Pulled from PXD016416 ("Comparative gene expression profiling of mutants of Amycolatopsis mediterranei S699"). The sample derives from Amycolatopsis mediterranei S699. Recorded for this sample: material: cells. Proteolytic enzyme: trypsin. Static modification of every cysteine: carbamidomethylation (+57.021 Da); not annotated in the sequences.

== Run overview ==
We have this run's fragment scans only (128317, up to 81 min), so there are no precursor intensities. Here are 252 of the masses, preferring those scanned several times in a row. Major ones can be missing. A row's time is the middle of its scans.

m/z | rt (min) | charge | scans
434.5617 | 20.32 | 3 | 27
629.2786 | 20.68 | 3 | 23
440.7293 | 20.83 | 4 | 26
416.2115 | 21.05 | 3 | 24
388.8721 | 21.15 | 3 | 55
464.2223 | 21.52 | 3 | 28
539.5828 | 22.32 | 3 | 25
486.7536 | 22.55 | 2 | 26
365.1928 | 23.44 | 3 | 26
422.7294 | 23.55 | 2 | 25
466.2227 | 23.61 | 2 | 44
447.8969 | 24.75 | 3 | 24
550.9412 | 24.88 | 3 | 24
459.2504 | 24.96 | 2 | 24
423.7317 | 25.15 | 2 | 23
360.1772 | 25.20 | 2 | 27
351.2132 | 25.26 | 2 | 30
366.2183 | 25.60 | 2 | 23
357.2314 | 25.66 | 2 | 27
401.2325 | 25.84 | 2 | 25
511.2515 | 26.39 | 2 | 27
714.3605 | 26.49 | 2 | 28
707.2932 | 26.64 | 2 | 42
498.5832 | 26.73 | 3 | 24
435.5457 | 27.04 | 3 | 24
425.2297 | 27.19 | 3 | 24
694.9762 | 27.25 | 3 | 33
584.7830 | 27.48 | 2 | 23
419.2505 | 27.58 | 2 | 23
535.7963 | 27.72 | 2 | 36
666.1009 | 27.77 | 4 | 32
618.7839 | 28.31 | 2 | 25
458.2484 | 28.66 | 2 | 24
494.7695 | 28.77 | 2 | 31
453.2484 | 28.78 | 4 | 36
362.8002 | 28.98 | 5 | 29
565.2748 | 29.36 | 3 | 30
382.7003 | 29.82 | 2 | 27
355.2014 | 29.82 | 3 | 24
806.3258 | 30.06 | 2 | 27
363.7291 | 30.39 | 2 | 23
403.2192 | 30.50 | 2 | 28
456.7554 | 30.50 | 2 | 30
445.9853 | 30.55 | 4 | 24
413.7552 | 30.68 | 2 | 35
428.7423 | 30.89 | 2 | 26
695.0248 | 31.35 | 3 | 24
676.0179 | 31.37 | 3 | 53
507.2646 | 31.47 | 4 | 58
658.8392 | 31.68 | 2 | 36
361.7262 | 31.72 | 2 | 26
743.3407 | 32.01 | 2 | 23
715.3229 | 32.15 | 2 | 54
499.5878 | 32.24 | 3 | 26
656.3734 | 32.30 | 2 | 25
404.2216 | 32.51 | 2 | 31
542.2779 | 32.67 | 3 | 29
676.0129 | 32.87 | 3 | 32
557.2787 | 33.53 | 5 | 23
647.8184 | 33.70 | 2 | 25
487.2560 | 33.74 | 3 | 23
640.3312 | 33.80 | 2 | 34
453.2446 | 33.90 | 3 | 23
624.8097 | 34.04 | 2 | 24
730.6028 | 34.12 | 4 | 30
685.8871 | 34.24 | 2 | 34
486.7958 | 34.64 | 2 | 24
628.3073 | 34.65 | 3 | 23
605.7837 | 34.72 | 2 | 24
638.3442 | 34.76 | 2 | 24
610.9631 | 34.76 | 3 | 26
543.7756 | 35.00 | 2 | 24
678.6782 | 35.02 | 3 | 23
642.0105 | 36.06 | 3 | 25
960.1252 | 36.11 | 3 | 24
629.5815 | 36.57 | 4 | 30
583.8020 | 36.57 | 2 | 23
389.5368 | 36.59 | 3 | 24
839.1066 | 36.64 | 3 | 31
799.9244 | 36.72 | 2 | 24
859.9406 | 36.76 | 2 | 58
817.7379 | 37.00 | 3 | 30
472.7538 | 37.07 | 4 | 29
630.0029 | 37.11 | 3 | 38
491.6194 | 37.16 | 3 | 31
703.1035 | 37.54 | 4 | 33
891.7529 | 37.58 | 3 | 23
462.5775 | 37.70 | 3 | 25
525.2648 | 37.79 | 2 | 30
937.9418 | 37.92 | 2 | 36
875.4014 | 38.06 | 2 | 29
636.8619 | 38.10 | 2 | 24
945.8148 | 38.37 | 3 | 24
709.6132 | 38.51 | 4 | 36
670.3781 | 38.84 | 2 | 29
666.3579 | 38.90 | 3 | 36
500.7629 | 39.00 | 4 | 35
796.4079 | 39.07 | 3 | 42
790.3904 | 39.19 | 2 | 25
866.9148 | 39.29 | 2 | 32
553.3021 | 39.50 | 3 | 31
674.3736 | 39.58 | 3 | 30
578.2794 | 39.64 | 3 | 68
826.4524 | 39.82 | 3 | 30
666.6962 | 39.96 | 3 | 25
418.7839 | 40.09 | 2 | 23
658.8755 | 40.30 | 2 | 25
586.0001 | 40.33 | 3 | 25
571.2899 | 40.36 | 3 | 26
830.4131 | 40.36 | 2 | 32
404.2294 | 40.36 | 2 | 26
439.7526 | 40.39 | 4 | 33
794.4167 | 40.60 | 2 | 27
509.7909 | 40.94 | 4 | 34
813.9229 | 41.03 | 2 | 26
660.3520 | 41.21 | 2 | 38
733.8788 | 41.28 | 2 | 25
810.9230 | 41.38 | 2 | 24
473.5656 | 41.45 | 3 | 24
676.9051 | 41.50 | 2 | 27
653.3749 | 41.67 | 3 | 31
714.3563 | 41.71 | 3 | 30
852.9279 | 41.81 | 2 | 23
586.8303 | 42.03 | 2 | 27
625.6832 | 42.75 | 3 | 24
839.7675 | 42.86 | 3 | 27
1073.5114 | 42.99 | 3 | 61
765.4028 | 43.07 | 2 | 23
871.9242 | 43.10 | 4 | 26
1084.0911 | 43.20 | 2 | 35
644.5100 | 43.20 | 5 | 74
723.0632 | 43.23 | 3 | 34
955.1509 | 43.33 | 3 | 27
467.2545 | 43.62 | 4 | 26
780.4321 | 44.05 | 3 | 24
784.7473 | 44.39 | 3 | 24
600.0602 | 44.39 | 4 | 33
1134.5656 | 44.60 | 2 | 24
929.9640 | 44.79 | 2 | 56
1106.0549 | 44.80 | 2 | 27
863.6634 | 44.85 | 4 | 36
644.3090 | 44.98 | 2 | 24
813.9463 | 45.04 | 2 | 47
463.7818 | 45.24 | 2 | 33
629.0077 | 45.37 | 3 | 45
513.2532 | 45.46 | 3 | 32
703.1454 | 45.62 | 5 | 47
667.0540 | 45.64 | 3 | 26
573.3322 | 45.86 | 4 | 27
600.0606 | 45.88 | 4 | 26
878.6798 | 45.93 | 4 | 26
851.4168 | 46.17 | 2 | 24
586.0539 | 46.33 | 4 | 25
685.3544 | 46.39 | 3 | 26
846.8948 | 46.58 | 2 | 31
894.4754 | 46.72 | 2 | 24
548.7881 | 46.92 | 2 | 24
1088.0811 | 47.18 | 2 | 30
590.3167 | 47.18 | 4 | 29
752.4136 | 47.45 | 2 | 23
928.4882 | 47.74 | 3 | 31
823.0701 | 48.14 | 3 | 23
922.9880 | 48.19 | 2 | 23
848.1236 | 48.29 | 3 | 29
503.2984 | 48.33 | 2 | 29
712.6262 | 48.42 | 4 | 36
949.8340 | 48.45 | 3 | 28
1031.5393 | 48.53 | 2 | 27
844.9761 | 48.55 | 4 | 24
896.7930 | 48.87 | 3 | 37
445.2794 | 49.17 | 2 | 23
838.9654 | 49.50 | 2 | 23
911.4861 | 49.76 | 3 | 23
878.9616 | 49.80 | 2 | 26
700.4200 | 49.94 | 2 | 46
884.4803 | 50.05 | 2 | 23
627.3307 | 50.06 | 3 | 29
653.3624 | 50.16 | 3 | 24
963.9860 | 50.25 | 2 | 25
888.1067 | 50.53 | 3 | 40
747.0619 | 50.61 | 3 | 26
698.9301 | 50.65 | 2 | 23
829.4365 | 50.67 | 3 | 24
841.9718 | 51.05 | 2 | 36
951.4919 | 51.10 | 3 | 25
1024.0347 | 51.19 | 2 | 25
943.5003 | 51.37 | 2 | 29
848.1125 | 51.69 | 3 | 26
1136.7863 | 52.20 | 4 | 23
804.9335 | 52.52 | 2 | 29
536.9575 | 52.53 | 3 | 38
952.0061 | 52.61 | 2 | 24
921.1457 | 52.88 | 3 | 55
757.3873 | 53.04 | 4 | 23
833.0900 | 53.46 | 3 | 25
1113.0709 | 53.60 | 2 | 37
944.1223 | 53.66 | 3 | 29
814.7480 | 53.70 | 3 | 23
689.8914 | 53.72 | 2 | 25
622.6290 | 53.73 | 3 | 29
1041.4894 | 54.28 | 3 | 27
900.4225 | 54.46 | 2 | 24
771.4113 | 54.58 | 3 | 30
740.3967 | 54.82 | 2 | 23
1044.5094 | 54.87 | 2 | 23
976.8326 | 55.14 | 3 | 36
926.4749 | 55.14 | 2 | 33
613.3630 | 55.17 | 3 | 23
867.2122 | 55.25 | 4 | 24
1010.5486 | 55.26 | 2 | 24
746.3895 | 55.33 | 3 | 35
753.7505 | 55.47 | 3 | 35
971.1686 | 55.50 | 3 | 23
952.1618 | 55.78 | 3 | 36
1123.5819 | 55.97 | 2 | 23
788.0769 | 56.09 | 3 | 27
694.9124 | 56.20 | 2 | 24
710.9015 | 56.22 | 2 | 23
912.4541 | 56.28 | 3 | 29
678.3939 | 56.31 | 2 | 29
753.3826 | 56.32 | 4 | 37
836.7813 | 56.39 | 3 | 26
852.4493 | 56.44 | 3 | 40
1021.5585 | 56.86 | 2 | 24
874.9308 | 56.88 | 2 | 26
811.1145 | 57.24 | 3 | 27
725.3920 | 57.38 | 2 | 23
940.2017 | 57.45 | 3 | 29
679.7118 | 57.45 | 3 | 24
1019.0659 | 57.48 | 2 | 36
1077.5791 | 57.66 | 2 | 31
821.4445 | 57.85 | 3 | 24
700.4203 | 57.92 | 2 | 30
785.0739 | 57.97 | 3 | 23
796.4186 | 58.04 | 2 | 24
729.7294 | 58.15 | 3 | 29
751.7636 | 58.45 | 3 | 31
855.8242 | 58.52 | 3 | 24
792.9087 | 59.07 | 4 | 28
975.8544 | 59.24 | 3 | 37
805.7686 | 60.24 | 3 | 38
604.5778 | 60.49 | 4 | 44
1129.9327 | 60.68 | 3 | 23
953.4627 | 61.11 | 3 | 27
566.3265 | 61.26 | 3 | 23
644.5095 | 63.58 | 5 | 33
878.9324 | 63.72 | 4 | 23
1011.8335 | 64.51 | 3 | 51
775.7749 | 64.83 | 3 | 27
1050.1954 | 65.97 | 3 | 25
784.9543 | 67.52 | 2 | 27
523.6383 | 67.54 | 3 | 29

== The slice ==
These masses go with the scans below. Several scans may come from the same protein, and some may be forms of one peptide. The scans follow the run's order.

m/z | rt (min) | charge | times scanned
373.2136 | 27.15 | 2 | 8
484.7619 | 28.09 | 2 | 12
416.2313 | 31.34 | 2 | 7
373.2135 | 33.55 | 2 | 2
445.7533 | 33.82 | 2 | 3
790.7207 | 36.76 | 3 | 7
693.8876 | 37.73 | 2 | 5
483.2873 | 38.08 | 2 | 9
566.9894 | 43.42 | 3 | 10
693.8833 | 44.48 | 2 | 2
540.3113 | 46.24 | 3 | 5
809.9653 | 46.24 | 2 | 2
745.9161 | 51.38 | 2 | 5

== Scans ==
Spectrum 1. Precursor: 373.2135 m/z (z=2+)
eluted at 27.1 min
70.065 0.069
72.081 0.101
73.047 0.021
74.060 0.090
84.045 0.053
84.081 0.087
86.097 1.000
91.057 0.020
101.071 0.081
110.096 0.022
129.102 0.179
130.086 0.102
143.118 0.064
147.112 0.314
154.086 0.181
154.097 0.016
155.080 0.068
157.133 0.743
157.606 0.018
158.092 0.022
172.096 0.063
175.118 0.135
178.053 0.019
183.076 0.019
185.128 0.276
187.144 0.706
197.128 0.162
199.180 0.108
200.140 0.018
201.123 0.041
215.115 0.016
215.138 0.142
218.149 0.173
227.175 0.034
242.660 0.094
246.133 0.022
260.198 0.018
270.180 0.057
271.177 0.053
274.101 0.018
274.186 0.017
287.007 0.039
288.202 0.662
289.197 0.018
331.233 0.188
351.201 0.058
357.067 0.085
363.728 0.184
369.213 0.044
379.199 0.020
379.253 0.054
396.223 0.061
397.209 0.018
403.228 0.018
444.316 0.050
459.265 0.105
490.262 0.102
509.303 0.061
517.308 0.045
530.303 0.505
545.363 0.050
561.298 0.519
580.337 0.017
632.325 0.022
Rank 1: ALASDIR (0.95)
From: Alanine--tRNA ligase (alaS, A0A9R0NV71)
Identified fragments:
86.097	immonium L/I
157.133	a2
158.092	y1-NH3
175.118	y1
185.128	b2
271.177	y2-NH3
274.101	internal-ASD
288.202	y2
403.228	y3
490.262	y4
561.298	y5

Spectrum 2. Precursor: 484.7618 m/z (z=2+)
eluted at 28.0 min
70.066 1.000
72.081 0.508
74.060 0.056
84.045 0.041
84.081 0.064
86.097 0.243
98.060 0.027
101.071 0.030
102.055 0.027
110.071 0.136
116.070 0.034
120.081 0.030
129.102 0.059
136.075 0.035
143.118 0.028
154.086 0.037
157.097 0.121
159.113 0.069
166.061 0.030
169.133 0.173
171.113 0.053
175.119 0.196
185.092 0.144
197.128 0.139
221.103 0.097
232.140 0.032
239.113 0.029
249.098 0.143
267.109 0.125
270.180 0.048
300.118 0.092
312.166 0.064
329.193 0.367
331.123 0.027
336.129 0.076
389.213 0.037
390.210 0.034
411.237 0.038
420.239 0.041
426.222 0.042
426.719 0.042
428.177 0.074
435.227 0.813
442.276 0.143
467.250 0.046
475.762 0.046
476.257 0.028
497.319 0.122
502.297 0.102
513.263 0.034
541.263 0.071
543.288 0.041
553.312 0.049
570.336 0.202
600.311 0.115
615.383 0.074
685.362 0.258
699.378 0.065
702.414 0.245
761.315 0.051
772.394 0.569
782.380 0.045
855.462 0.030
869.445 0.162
Rank 1: VPSDQLPGR (0.99)
From: Alanine--tRNA ligase (alaS, A0A9R0NV71)
Identified fragments:
70.066	immonium P
72.081	immonium V
84.045	immonium Q-NH3
86.097	immonium L/I
101.071	immonium Q
157.097	internal-PS-CO
169.133	a2
175.119	y1
185.092	internal-PS
197.128	b2
232.140	y2
300.118	internal-PSD
312.166	y3-NH3
329.193	y3
331.123	internal-SDQ
426.222	y8-H2O++
426.719	y8-H2O++ M+1
428.177	internal-PSDQ
435.227	y8++
442.276	y4
541.263	internal-PSDQL
553.312	y5-NH3
570.336	y5
685.362	y6
772.394	y7
869.445	y8
Probably co-isolated: IGVVGPNGAGK, 2+, precursor 484.78. Ions: b2 171.113, b3 270.180, y6 543.288, y7 600.311, y8 699.378, y10 855.462

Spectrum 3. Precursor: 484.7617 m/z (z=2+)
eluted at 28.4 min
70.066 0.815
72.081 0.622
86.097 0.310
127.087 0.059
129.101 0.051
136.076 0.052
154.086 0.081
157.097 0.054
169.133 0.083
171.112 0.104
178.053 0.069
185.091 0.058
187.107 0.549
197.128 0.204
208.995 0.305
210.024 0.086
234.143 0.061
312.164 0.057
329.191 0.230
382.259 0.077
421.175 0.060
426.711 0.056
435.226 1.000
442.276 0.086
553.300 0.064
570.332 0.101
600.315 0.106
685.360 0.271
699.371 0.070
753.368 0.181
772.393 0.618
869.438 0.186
The same precursor as scan 2 and at about the same time. Shared peaks include that scan's b2, y3, y4, y5, y6, y7, y8 and y8++.
Rank 1: VPSDQLPGR (0.99)
From: Alanine--tRNA ligase (alaS, A0A9R0NV71)
Identified fragments:
70.066	immonium P
72.081	immonium V
86.097	immonium L/I
157.097	internal-PS-CO
169.133	a2
185.091	internal-PS
197.128	b2
312.164	y3-NH3
329.191	y3
426.711	y8-NH3++
435.226	y8++
442.276	y4
570.332	y5
685.360	y6
772.393	y7
869.438	y8

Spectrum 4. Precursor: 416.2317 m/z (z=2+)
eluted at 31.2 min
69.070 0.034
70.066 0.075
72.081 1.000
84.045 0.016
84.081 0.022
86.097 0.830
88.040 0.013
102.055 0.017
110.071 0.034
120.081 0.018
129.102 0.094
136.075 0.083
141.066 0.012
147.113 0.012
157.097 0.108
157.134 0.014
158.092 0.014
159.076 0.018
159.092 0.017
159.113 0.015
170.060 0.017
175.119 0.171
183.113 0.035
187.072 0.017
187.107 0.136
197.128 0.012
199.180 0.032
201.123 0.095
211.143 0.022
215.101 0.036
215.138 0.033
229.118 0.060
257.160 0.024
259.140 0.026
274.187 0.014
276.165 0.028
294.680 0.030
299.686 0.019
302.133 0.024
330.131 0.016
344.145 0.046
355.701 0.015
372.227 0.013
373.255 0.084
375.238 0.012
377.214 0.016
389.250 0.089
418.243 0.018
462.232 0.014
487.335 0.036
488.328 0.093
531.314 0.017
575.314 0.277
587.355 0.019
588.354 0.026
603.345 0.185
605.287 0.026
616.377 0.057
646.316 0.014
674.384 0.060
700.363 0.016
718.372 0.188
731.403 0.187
Rank 1: IDDVLTR (0.99)
From: Alanine--tRNA ligase (alaS, A0A9R0NV71)
Identified fragments:
72.081	immonium V
86.097	immonium L/I
88.040	immonium D
158.092	y1-NH3
175.119	y1
187.107	internal-DV-CO
197.128	internal-LT-H2O
201.123	a2
215.101	internal-DV
215.138	internal-LT
229.118	b2
259.140	y2-NH3
276.165	y2
330.131	internal-DDV
344.145	b3
372.227	y3-NH3
389.250	y3
603.345	y5
700.363	y6-H2O
718.372	y6

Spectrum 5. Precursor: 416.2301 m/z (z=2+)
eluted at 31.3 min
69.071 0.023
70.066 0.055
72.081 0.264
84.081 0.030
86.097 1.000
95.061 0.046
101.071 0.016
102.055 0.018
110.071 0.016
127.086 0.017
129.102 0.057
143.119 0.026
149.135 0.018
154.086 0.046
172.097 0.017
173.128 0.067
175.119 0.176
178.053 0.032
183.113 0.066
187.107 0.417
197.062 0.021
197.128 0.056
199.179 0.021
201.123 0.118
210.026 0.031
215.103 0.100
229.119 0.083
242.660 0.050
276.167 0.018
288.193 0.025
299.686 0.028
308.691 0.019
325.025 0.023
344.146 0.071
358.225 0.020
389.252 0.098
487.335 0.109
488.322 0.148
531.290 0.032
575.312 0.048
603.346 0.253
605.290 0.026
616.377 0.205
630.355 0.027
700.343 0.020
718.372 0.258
Same precursor as scan 4 and at about the same time. Shared peaks include that scan's b2, b3, y1, y2, y3, y5 and y6.
Rank 1: IDDVLTR (0.90)
From: Alanine--tRNA ligase (alaS, A0A9R0NV71)
Identified fragments:
72.081	immonium V
86.097	immonium L/I
175.119	y1
187.107	internal-DV-CO
201.123	a2
215.103	internal-DV
229.119	b2
276.167	y2
344.146	b3
389.252	y3
488.322	y4
603.346	y5
718.372	y6

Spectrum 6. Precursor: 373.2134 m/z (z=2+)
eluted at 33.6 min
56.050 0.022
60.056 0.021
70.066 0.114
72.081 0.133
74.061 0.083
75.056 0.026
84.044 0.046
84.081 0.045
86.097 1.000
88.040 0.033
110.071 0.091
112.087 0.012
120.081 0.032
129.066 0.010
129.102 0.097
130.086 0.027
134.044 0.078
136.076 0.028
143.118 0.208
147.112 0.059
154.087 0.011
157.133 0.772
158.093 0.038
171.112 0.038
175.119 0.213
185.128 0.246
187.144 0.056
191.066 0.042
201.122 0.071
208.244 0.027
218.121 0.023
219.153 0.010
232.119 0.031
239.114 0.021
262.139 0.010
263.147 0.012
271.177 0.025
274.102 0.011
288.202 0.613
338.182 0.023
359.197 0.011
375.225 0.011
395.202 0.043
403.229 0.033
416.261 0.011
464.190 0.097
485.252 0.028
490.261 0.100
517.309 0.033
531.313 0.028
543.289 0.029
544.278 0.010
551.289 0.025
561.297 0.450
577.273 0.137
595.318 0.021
Same precursor as scan 1, but 6 min later. Shared peaks include scan 1's b2, y1, y2, y3, y4 and y5.
Rank 1: ALASDIR (0.98)
From: Alanine--tRNA ligase (alaS, A0A9R0NV71)
Identified fragments:
86.097	immonium L/I
88.040	immonium D
112.087	immonium R-NH3
157.133	a2
158.093	y1-NH3
175.119	y1
185.128	b2
271.177	y2-NH3
274.102	internal-ASD
288.202	y2
403.229	y3
490.261	y4
543.289	y5-H2O
561.297	y5

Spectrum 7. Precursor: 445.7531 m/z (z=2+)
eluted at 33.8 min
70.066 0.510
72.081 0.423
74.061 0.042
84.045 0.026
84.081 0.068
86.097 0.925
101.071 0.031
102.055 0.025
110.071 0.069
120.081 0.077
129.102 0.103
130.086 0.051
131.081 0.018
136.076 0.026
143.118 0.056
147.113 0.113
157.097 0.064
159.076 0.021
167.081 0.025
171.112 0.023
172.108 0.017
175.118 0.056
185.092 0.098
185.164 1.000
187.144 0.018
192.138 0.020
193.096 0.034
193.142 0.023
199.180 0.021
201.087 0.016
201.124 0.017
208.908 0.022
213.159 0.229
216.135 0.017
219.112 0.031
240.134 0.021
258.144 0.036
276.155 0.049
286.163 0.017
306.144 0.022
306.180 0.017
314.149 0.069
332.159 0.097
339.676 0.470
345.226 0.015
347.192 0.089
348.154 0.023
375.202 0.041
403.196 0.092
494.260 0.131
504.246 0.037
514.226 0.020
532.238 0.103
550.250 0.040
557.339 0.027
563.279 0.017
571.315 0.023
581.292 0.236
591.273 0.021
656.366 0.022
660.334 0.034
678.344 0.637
Rank 1: LVPSFAEK (0.99)
From: Alanine--tRNA ligase (alaS, A0A9R0NV71)
Identified fragments:
70.066	immonium P
72.081	immonium V
84.045	immonium E-H2O
84.081	immonium K-NH3
86.097	immonium L/I
102.055	immonium E
120.081	immonium F
129.102	y1-H2O
130.086	y1-NH3
147.113	y1
157.097	internal-PS-CO
167.081	internal-PS-H2O
185.092	internal-PS
185.164	a2
201.087	internal-AE
213.159	b2
219.112	internal-FA
258.144	y2-H2O
276.155	y2
306.144	internal-SFA
314.149	internal-PSF-H2O
332.159	internal-PSF
339.676	y6++
347.192	y3
348.154	internal-FAE
403.196	internal-PSFA
494.260	y4
532.238	internal-PSFAE
563.279	y5-H2O
581.292	y5
660.334	y6-H2O
678.344	y6

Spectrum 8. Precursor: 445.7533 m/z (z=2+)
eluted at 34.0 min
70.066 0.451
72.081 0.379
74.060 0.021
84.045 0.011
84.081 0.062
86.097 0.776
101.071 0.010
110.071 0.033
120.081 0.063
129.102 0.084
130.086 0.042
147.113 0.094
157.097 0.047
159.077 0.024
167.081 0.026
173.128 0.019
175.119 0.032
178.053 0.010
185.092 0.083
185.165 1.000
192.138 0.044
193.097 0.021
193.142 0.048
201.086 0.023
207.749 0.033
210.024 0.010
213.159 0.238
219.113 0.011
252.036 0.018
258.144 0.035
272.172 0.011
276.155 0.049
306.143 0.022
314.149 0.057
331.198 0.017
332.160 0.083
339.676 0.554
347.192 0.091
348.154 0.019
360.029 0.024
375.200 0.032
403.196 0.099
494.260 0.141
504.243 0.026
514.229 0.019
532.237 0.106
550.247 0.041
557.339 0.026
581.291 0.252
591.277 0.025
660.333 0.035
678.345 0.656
The same precursor as scan 7 and at about the same time. Shared peaks include scan 7's b2, y1, y2, y3, y4, y5, y6 and y6++.
Rank 1: LVPSFAEK (0.99)
From: Alanine--tRNA ligase (alaS, A0A9R0NV71)
Identified fragments:
70.066	immonium P
72.081	immonium V
84.045	immonium E-H2O
84.081	immonium K-NH3
86.097	immonium L/I
120.081	immonium F
129.102	y1-H2O
130.086	y1-NH3
147.113	y1
157.097	internal-PS-CO
167.081	internal-PS-H2O
185.092	internal-PS
185.165	a2
201.086	internal-AE
213.159	b2
219.113	internal-FA
258.144	y2-H2O
276.155	y2
306.143	internal-SFA
314.149	internal-PSF-H2O
332.160	internal-PSF
339.676	y6++
347.192	y3
348.154	internal-FAE
403.196	internal-PSFA
494.260	y4
532.237	internal-PSFAE
581.291	y5
660.333	y6-H2O
678.345	y6

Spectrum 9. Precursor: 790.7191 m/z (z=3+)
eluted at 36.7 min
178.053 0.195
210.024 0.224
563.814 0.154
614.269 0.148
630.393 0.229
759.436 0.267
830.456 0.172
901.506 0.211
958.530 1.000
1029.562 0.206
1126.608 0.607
Rank 1: GGGKPDM[Oxidation]AQGGGTNPAGAAEAVTALR (0.60)
From: Alanine--tRNA ligase (alaS, A0A9R0NV71), if the peptide is right
Identified fragments:
563.814	y12++
630.393	y6
759.436	y7
901.506	y9
958.530	y10
1029.562	y11
1126.608	y12

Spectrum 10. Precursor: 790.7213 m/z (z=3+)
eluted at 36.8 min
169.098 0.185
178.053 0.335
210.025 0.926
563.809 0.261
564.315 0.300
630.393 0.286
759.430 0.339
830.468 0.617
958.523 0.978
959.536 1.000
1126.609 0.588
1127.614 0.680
Rank 1: GGGKPDM[Oxidation]AQGGGTNPAGAAEAVTALR (0.60)
From: Alanine--tRNA ligase (alaS, A0A9R0NV71), if the peptide is right
Identified fragments:
563.809	y12++
564.315	y12++ M+1
630.393	y6
759.430	y7
830.468	y8
958.523	y10
1126.609	y12
1127.614	y12 M+1

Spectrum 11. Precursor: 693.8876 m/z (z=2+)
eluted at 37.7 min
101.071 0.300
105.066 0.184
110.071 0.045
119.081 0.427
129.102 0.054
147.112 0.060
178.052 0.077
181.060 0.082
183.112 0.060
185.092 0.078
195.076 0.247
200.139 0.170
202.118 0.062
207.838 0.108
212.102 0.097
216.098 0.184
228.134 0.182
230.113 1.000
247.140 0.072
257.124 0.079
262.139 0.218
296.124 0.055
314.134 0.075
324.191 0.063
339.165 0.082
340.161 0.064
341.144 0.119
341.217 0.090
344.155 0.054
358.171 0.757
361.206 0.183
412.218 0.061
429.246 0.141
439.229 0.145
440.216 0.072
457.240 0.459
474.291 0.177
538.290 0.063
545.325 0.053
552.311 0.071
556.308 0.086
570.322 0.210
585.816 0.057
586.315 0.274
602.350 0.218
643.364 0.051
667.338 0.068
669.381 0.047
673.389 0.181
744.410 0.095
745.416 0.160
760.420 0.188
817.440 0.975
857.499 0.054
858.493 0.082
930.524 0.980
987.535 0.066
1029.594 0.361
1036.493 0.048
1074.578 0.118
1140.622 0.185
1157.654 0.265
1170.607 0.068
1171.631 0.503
Rank 1: TQQVLGSAGALVDK (0.90)
From: Alanine--tRNA ligase (alaS, A0A9R0NV71)
Identified fragments:
101.071	immonium Q
129.102	y1-H2O
147.112	y1
200.139	internal-QV-CO
202.118	a2
212.102	b2-H2O
216.098	internal-GSA
228.134	internal-QV
230.113	b2
257.124	internal-QQ
262.139	y2
340.161	b3-H2O
341.144	b3-NH3
341.217	internal-QVL
358.171	b3
361.206	y3
429.246	a4
439.229	b4-H2O
440.216	b4-NH3
457.240	b4
474.291	y4
545.325	y5
552.311	b5-H2O
570.322	b5
602.350	y6
643.364	y13++
673.389	y7
760.420	y8
817.440	y9
930.524	y10
1029.594	y11
1140.622	y12-NH3
1157.654	y12

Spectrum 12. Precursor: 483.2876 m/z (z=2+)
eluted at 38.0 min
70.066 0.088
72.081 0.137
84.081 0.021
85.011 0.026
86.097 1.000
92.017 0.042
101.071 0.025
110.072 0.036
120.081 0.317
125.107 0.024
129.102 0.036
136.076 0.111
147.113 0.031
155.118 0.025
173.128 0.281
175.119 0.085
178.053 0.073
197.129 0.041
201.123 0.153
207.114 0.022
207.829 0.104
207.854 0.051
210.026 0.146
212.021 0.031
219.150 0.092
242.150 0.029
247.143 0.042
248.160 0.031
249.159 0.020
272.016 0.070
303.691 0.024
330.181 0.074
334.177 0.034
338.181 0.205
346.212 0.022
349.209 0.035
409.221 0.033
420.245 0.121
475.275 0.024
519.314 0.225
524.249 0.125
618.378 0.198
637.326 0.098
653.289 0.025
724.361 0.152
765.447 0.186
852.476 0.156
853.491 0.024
Rank 1: LSFVVATTK (0.99)
From: Alanine--tRNA ligase (alaS, A0A9R0NV71)
Identified fragments:
72.081	immonium V
84.081	immonium K-NH3
86.097	immonium L/I
120.081	immonium F
129.102	y1-H2O
147.113	y1
173.128	a2
201.123	b2
219.150	internal-FV-CO
247.143	internal-FV
248.160	y2
330.181	b3-H2O
334.177	internal-SFV
346.212	internal-FVV
349.209	y3
420.245	y4
519.314	y5
618.378	y6
765.447	y7
852.476	y8

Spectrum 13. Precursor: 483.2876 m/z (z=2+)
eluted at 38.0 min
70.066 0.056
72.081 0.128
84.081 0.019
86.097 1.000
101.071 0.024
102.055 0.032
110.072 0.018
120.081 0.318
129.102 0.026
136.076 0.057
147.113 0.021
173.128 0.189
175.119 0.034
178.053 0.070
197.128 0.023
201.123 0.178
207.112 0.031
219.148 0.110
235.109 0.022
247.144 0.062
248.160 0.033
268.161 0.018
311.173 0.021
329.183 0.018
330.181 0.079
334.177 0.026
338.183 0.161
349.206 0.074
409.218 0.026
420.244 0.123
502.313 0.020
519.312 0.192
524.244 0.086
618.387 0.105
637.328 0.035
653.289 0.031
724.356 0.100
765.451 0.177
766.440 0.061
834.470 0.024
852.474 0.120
The same precursor as scan 12 and at about the same time. Shared peaks include scan 12's y1, y2, y3, y4, y5, y6, y7 and y8.
Rank 1: LSFVVATTK (0.99)
From: Alanine--tRNA ligase (alaS, A0A9R0NV71)
Identified fragments:
72.081	immonium V
84.081	immonium K-NH3
86.097	immonium L/I
120.081	immonium F
129.102	y1-H2O
147.113	y1
173.128	a2
201.123	b2
207.112	internal-SF-CO
219.148	internal-FV-CO
235.109	internal-SF
247.144	internal-FV
248.160	y2
330.181	b3-H2O
334.177	internal-SFV
349.206	y3
420.244	y4
519.312	y5
618.387	y6
765.451	y7
834.470	y8-H2O
852.474	y8

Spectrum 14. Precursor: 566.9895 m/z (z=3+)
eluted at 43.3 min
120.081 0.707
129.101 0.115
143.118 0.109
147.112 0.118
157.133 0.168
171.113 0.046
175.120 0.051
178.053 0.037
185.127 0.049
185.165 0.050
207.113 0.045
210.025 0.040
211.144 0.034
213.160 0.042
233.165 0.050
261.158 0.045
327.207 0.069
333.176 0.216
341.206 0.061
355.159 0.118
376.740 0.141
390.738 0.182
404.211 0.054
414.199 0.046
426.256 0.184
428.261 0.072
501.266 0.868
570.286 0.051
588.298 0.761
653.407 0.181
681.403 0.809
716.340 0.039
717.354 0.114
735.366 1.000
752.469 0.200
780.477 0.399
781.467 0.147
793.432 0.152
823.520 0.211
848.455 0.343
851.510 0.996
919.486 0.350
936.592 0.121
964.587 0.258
Rank 1: LGTRPGVVALFSPAGEK (0.99)
From: Alanine--tRNA ligase (alaS, A0A9R0NV71)
Identified fragments:
120.081	immonium F
129.101	y1-H2O
143.118	a2
147.112	y1
157.133	internal-AL-CO
171.113	b2
185.127	internal-AL
233.165	internal-LF-CO
261.158	internal-LF
333.176	y3
341.206	b7++
355.159	internal-PAGE
390.738	b8++
404.211	y4
426.256	b9++
428.261	b4
501.266	y5
570.286	y6-H2O
588.298	y6
653.407	a7
681.403	b7
717.354	y7-H2O
735.366	y7
780.477	b8
793.432	y16++
848.455	y8
851.510	b9
919.486	y9
936.592	a10
964.587	b10

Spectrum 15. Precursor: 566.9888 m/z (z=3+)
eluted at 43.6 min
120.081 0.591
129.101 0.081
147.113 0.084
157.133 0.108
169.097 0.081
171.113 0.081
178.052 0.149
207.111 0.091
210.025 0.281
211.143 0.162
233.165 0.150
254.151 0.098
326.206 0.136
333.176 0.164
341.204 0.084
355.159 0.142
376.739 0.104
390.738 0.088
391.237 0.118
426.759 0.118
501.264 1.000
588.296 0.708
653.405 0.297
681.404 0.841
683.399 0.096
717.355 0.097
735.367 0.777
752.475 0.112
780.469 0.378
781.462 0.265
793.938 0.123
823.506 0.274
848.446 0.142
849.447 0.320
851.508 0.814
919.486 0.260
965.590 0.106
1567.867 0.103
Same precursor as scan 14 and at about the same time. The peaks in common include that scan's b9, y1, y3, y5, y6, y7, y8 and y9.
Rank 1: LGTRPGVVALFSPAGEK (0.99)
From: Alanine--tRNA ligase (alaS, A0A9R0NV71)
Identified fragments:
120.081	immonium F
129.101	y1-H2O
147.113	y1
169.097	internal-PA
171.113	b2
254.151	b3-H2O
333.176	y3
341.204	b7++
355.159	internal-PAGE
390.738	b8++
501.264	y5
588.296	y6
653.405	a7
681.404	b7
717.355	y7-H2O
735.367	y7
752.475	a8
780.469	b8
823.506	a9
848.446	y8
851.508	b9
919.486	y9
1567.867	y16-H2O

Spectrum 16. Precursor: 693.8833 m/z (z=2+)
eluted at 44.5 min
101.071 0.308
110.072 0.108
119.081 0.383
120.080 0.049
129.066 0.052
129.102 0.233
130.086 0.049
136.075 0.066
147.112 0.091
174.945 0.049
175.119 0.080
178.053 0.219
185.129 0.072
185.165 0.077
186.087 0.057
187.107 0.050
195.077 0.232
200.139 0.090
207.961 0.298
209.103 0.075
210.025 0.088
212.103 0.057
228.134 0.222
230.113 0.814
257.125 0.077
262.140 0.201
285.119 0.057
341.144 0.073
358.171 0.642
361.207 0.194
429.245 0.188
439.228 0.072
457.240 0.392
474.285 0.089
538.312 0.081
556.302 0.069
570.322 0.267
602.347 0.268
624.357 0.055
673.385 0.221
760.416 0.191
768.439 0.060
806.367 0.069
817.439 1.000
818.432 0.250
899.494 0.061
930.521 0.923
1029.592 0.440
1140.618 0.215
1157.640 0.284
The same precursor as scan 11, but 7 min later. Shared peaks include that scan's y4, y6, y7, y8, y9, y10, y11 and y12.
Rank 1: TQQVLGSAGALVDK (0.99)
From: Alanine--tRNA ligase (alaS, A0A9R0NV71)
Identified fragments:
101.071	immonium Q
129.066	internal-AG
129.102	y1-H2O
130.086	y1-NH3
147.112	y1
185.129	internal-AL
200.139	internal-QV-CO
212.103	b2-H2O
228.134	internal-QV
230.113	b2
257.125	internal-QQ
262.140	y2
341.144	b3-NH3
358.171	b3
361.207	y3
429.245	a4
439.228	b4-H2O
457.240	b4
474.285	y4
570.322	b5
602.347	y6
673.385	y7
760.416	y8
817.439	y9
930.521	y10
1029.592	y11
1140.618	y12-NH3
1157.640	y12

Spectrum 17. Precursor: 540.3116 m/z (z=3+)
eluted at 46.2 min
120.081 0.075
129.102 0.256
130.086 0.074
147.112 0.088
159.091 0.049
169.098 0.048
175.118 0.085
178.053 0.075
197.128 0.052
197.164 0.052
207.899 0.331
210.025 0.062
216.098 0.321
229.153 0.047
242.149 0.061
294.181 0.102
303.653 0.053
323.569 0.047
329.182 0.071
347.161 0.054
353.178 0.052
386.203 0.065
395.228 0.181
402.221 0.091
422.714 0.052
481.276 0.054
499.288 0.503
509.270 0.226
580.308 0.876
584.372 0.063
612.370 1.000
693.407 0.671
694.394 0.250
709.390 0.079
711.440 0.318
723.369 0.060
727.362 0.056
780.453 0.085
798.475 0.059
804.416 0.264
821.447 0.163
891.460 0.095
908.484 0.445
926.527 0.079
Rank 1: KEQLLVSQLANTFK (0.99)
From: Alanine--tRNA ligase (alaS, A0A9R0NV71)
Identified fragments:
120.081	immonium F
129.102	y1-H2O
130.086	y1-NH3
147.112	y1
216.098	internal-SQ
242.149	internal-QL
294.181	y2
329.182	internal-SQL
386.203	b3
395.228	y3
402.221	y7-H2O++
481.276	b4-H2O
499.288	b4
509.270	y4
580.308	y5
584.372	a5
612.370	b5
711.440	b6
780.453	b7-H2O
798.475	b7
804.416	y7-NH3
821.447	y7
891.460	y8-NH3
908.484	y8
926.527	b8

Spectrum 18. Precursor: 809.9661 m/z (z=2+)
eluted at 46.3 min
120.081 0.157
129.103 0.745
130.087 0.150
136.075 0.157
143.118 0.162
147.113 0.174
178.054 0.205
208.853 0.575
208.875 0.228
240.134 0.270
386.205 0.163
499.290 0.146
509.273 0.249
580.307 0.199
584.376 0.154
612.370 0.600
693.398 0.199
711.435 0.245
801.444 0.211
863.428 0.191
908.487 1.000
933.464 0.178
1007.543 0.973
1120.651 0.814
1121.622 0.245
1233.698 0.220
Same neutral mass as scan 17, in a different charge state and at about the same time. The peaks in common include that scan's b3, b4, b5, b6, y1, y4, y5 and y8.
Rank 1: KEQLLVSQLANTFK (0.99)
From: Alanine--tRNA ligase (alaS, A0A9R0NV71)
Identified fragments:
120.081	immonium F
129.103	y1-H2O
130.087	y1-NH3
147.113	y1
240.134	b2-H2O
386.205	b3
499.290	b4
509.273	y4
580.307	y5
584.376	a5
612.370	b5
693.398	y6
711.435	b6
801.444	precursor-NH3++
908.487	y8
1007.543	y9
1120.651	y10
1233.698	y11

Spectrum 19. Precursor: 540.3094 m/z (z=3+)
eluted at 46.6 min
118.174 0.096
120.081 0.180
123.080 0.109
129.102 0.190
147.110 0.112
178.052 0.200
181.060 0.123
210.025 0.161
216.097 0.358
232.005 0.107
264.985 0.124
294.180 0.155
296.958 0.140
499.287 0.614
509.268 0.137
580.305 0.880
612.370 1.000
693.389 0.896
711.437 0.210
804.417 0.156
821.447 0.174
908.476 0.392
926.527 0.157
Same precursor as scan 17 and at about the same time. Recurring here: scan 17's b6, b8, y1, y2, y4, y5, y7 and y8.
Rank 1: KEQLLVSQLANTFK (0.99)
From: Alanine--tRNA ligase (alaS, A0A9R0NV71)
Identified fragments:
120.081	immonium F
129.102	y1-H2O
147.110	y1
216.097	internal-SQ
294.180	y2
499.287	b4
509.268	y4
580.305	y5
612.370	b5
693.389	y6
711.437	b6
804.417	y7-NH3
821.447	y7
908.476	y8
926.527	b8

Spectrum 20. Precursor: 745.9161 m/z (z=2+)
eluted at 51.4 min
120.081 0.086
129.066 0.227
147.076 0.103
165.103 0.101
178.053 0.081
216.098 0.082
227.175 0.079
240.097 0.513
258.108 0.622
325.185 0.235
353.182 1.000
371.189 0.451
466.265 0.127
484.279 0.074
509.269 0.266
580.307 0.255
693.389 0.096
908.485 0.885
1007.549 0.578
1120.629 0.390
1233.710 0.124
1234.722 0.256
Against scan 19, this peptide measures about 128.09 Da lighter. Recurring here: that scan's y4, y5, y6 and y8. Moved by the same mass: scan 19's b4 to 371.189 (b3 here), b5 to 484.279 (b4 here).
Rank 1: EQLLVSQLANTFK (0.99)
From: Alanine--tRNA ligase (alaS, A0A9R0NV71)
Identified fragments:
120.081	immonium F
216.098	internal-SQ
227.175	internal-LL
240.097	b2-H2O
258.108	b2
353.182	b3-H2O
371.189	b3
466.265	b4-H2O
484.279	b4
509.269	y4
580.307	y5
693.389	y6
908.485	y8
1007.549	y9
1120.629	y10
1233.710	y11

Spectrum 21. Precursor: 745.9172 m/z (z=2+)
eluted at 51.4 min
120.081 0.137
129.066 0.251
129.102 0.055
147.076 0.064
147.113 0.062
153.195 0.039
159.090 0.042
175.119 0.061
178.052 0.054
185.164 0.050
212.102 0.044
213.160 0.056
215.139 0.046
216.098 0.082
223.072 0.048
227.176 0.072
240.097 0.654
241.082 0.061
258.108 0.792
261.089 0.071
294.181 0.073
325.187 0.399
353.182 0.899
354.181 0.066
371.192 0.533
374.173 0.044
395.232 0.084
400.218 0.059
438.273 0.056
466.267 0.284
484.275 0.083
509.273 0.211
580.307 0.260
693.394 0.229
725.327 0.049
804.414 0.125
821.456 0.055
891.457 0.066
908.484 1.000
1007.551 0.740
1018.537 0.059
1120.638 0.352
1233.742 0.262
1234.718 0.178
Same precursor as scan 20 and at about the same time. Recurring here: that scan's b3, b4, y4, y5, y6, y8, y9 and y10.
Rank 1: EQLLVSQLANTFK (0.99)
From: Alanine--tRNA ligase (alaS, A0A9R0NV71)
Identified fragments:
120.081	immonium F
129.102	y1-H2O
147.113	y1
185.164	internal-LV-CO
213.160	internal-LV
216.098	internal-SQ
227.176	internal-LL
240.097	b2-H2O
241.082	b2-NH3
258.108	b2
294.181	y2
353.182	b3-H2O
371.192	b3
395.232	y3
400.218	internal-SQLA
466.267	b4-H2O
484.275	b4
509.273	y4
580.307	y5
693.394	y6
821.456	y7
891.457	y8-NH3
908.484	y8
1007.551	y9
1120.638	y10

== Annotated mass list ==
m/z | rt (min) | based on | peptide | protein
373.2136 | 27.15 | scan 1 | ALASDIR | alaS
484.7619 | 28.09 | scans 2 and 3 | VPSDQLPGR | alaS
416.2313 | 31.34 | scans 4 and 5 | IDDVLTR | alaS
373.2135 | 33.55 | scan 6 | ALASDIR | alaS
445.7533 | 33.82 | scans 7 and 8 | LVPSFAEK | alaS
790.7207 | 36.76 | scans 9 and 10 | GGGKPDM[Oxidation]AQGGGTNPAGAAEAVTALR (uncertain) | alaS, if the peptide is right
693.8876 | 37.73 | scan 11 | TQQVLGSAGALVDK | alaS
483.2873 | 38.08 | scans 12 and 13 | LSFVVATTK | alaS
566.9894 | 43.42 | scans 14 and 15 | LGTRPGVVALFSPAGEK | alaS
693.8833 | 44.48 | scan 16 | TQQVLGSAGALVDK | alaS
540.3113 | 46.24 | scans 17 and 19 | KEQLLVSQLANTFK | alaS
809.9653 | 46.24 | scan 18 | KEQLLVSQLANTFK | alaS
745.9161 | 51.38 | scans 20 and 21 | EQLLVSQLANTFK | alaS

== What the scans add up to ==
- Scans 1, 2, 3, 4, 5, 6, 7, 8, 11, 12, 13, 14, 15, 16, 17, 18, 19, 20 and 21: 9 peptides of Alanine--tRNA ligase (alaS, A0A9R0NV71). These scans cover residues 717-746, 759-772, 796-802, 805-830 and 842-849 of its 886 residues. Scans 9 and 10 may belong here too.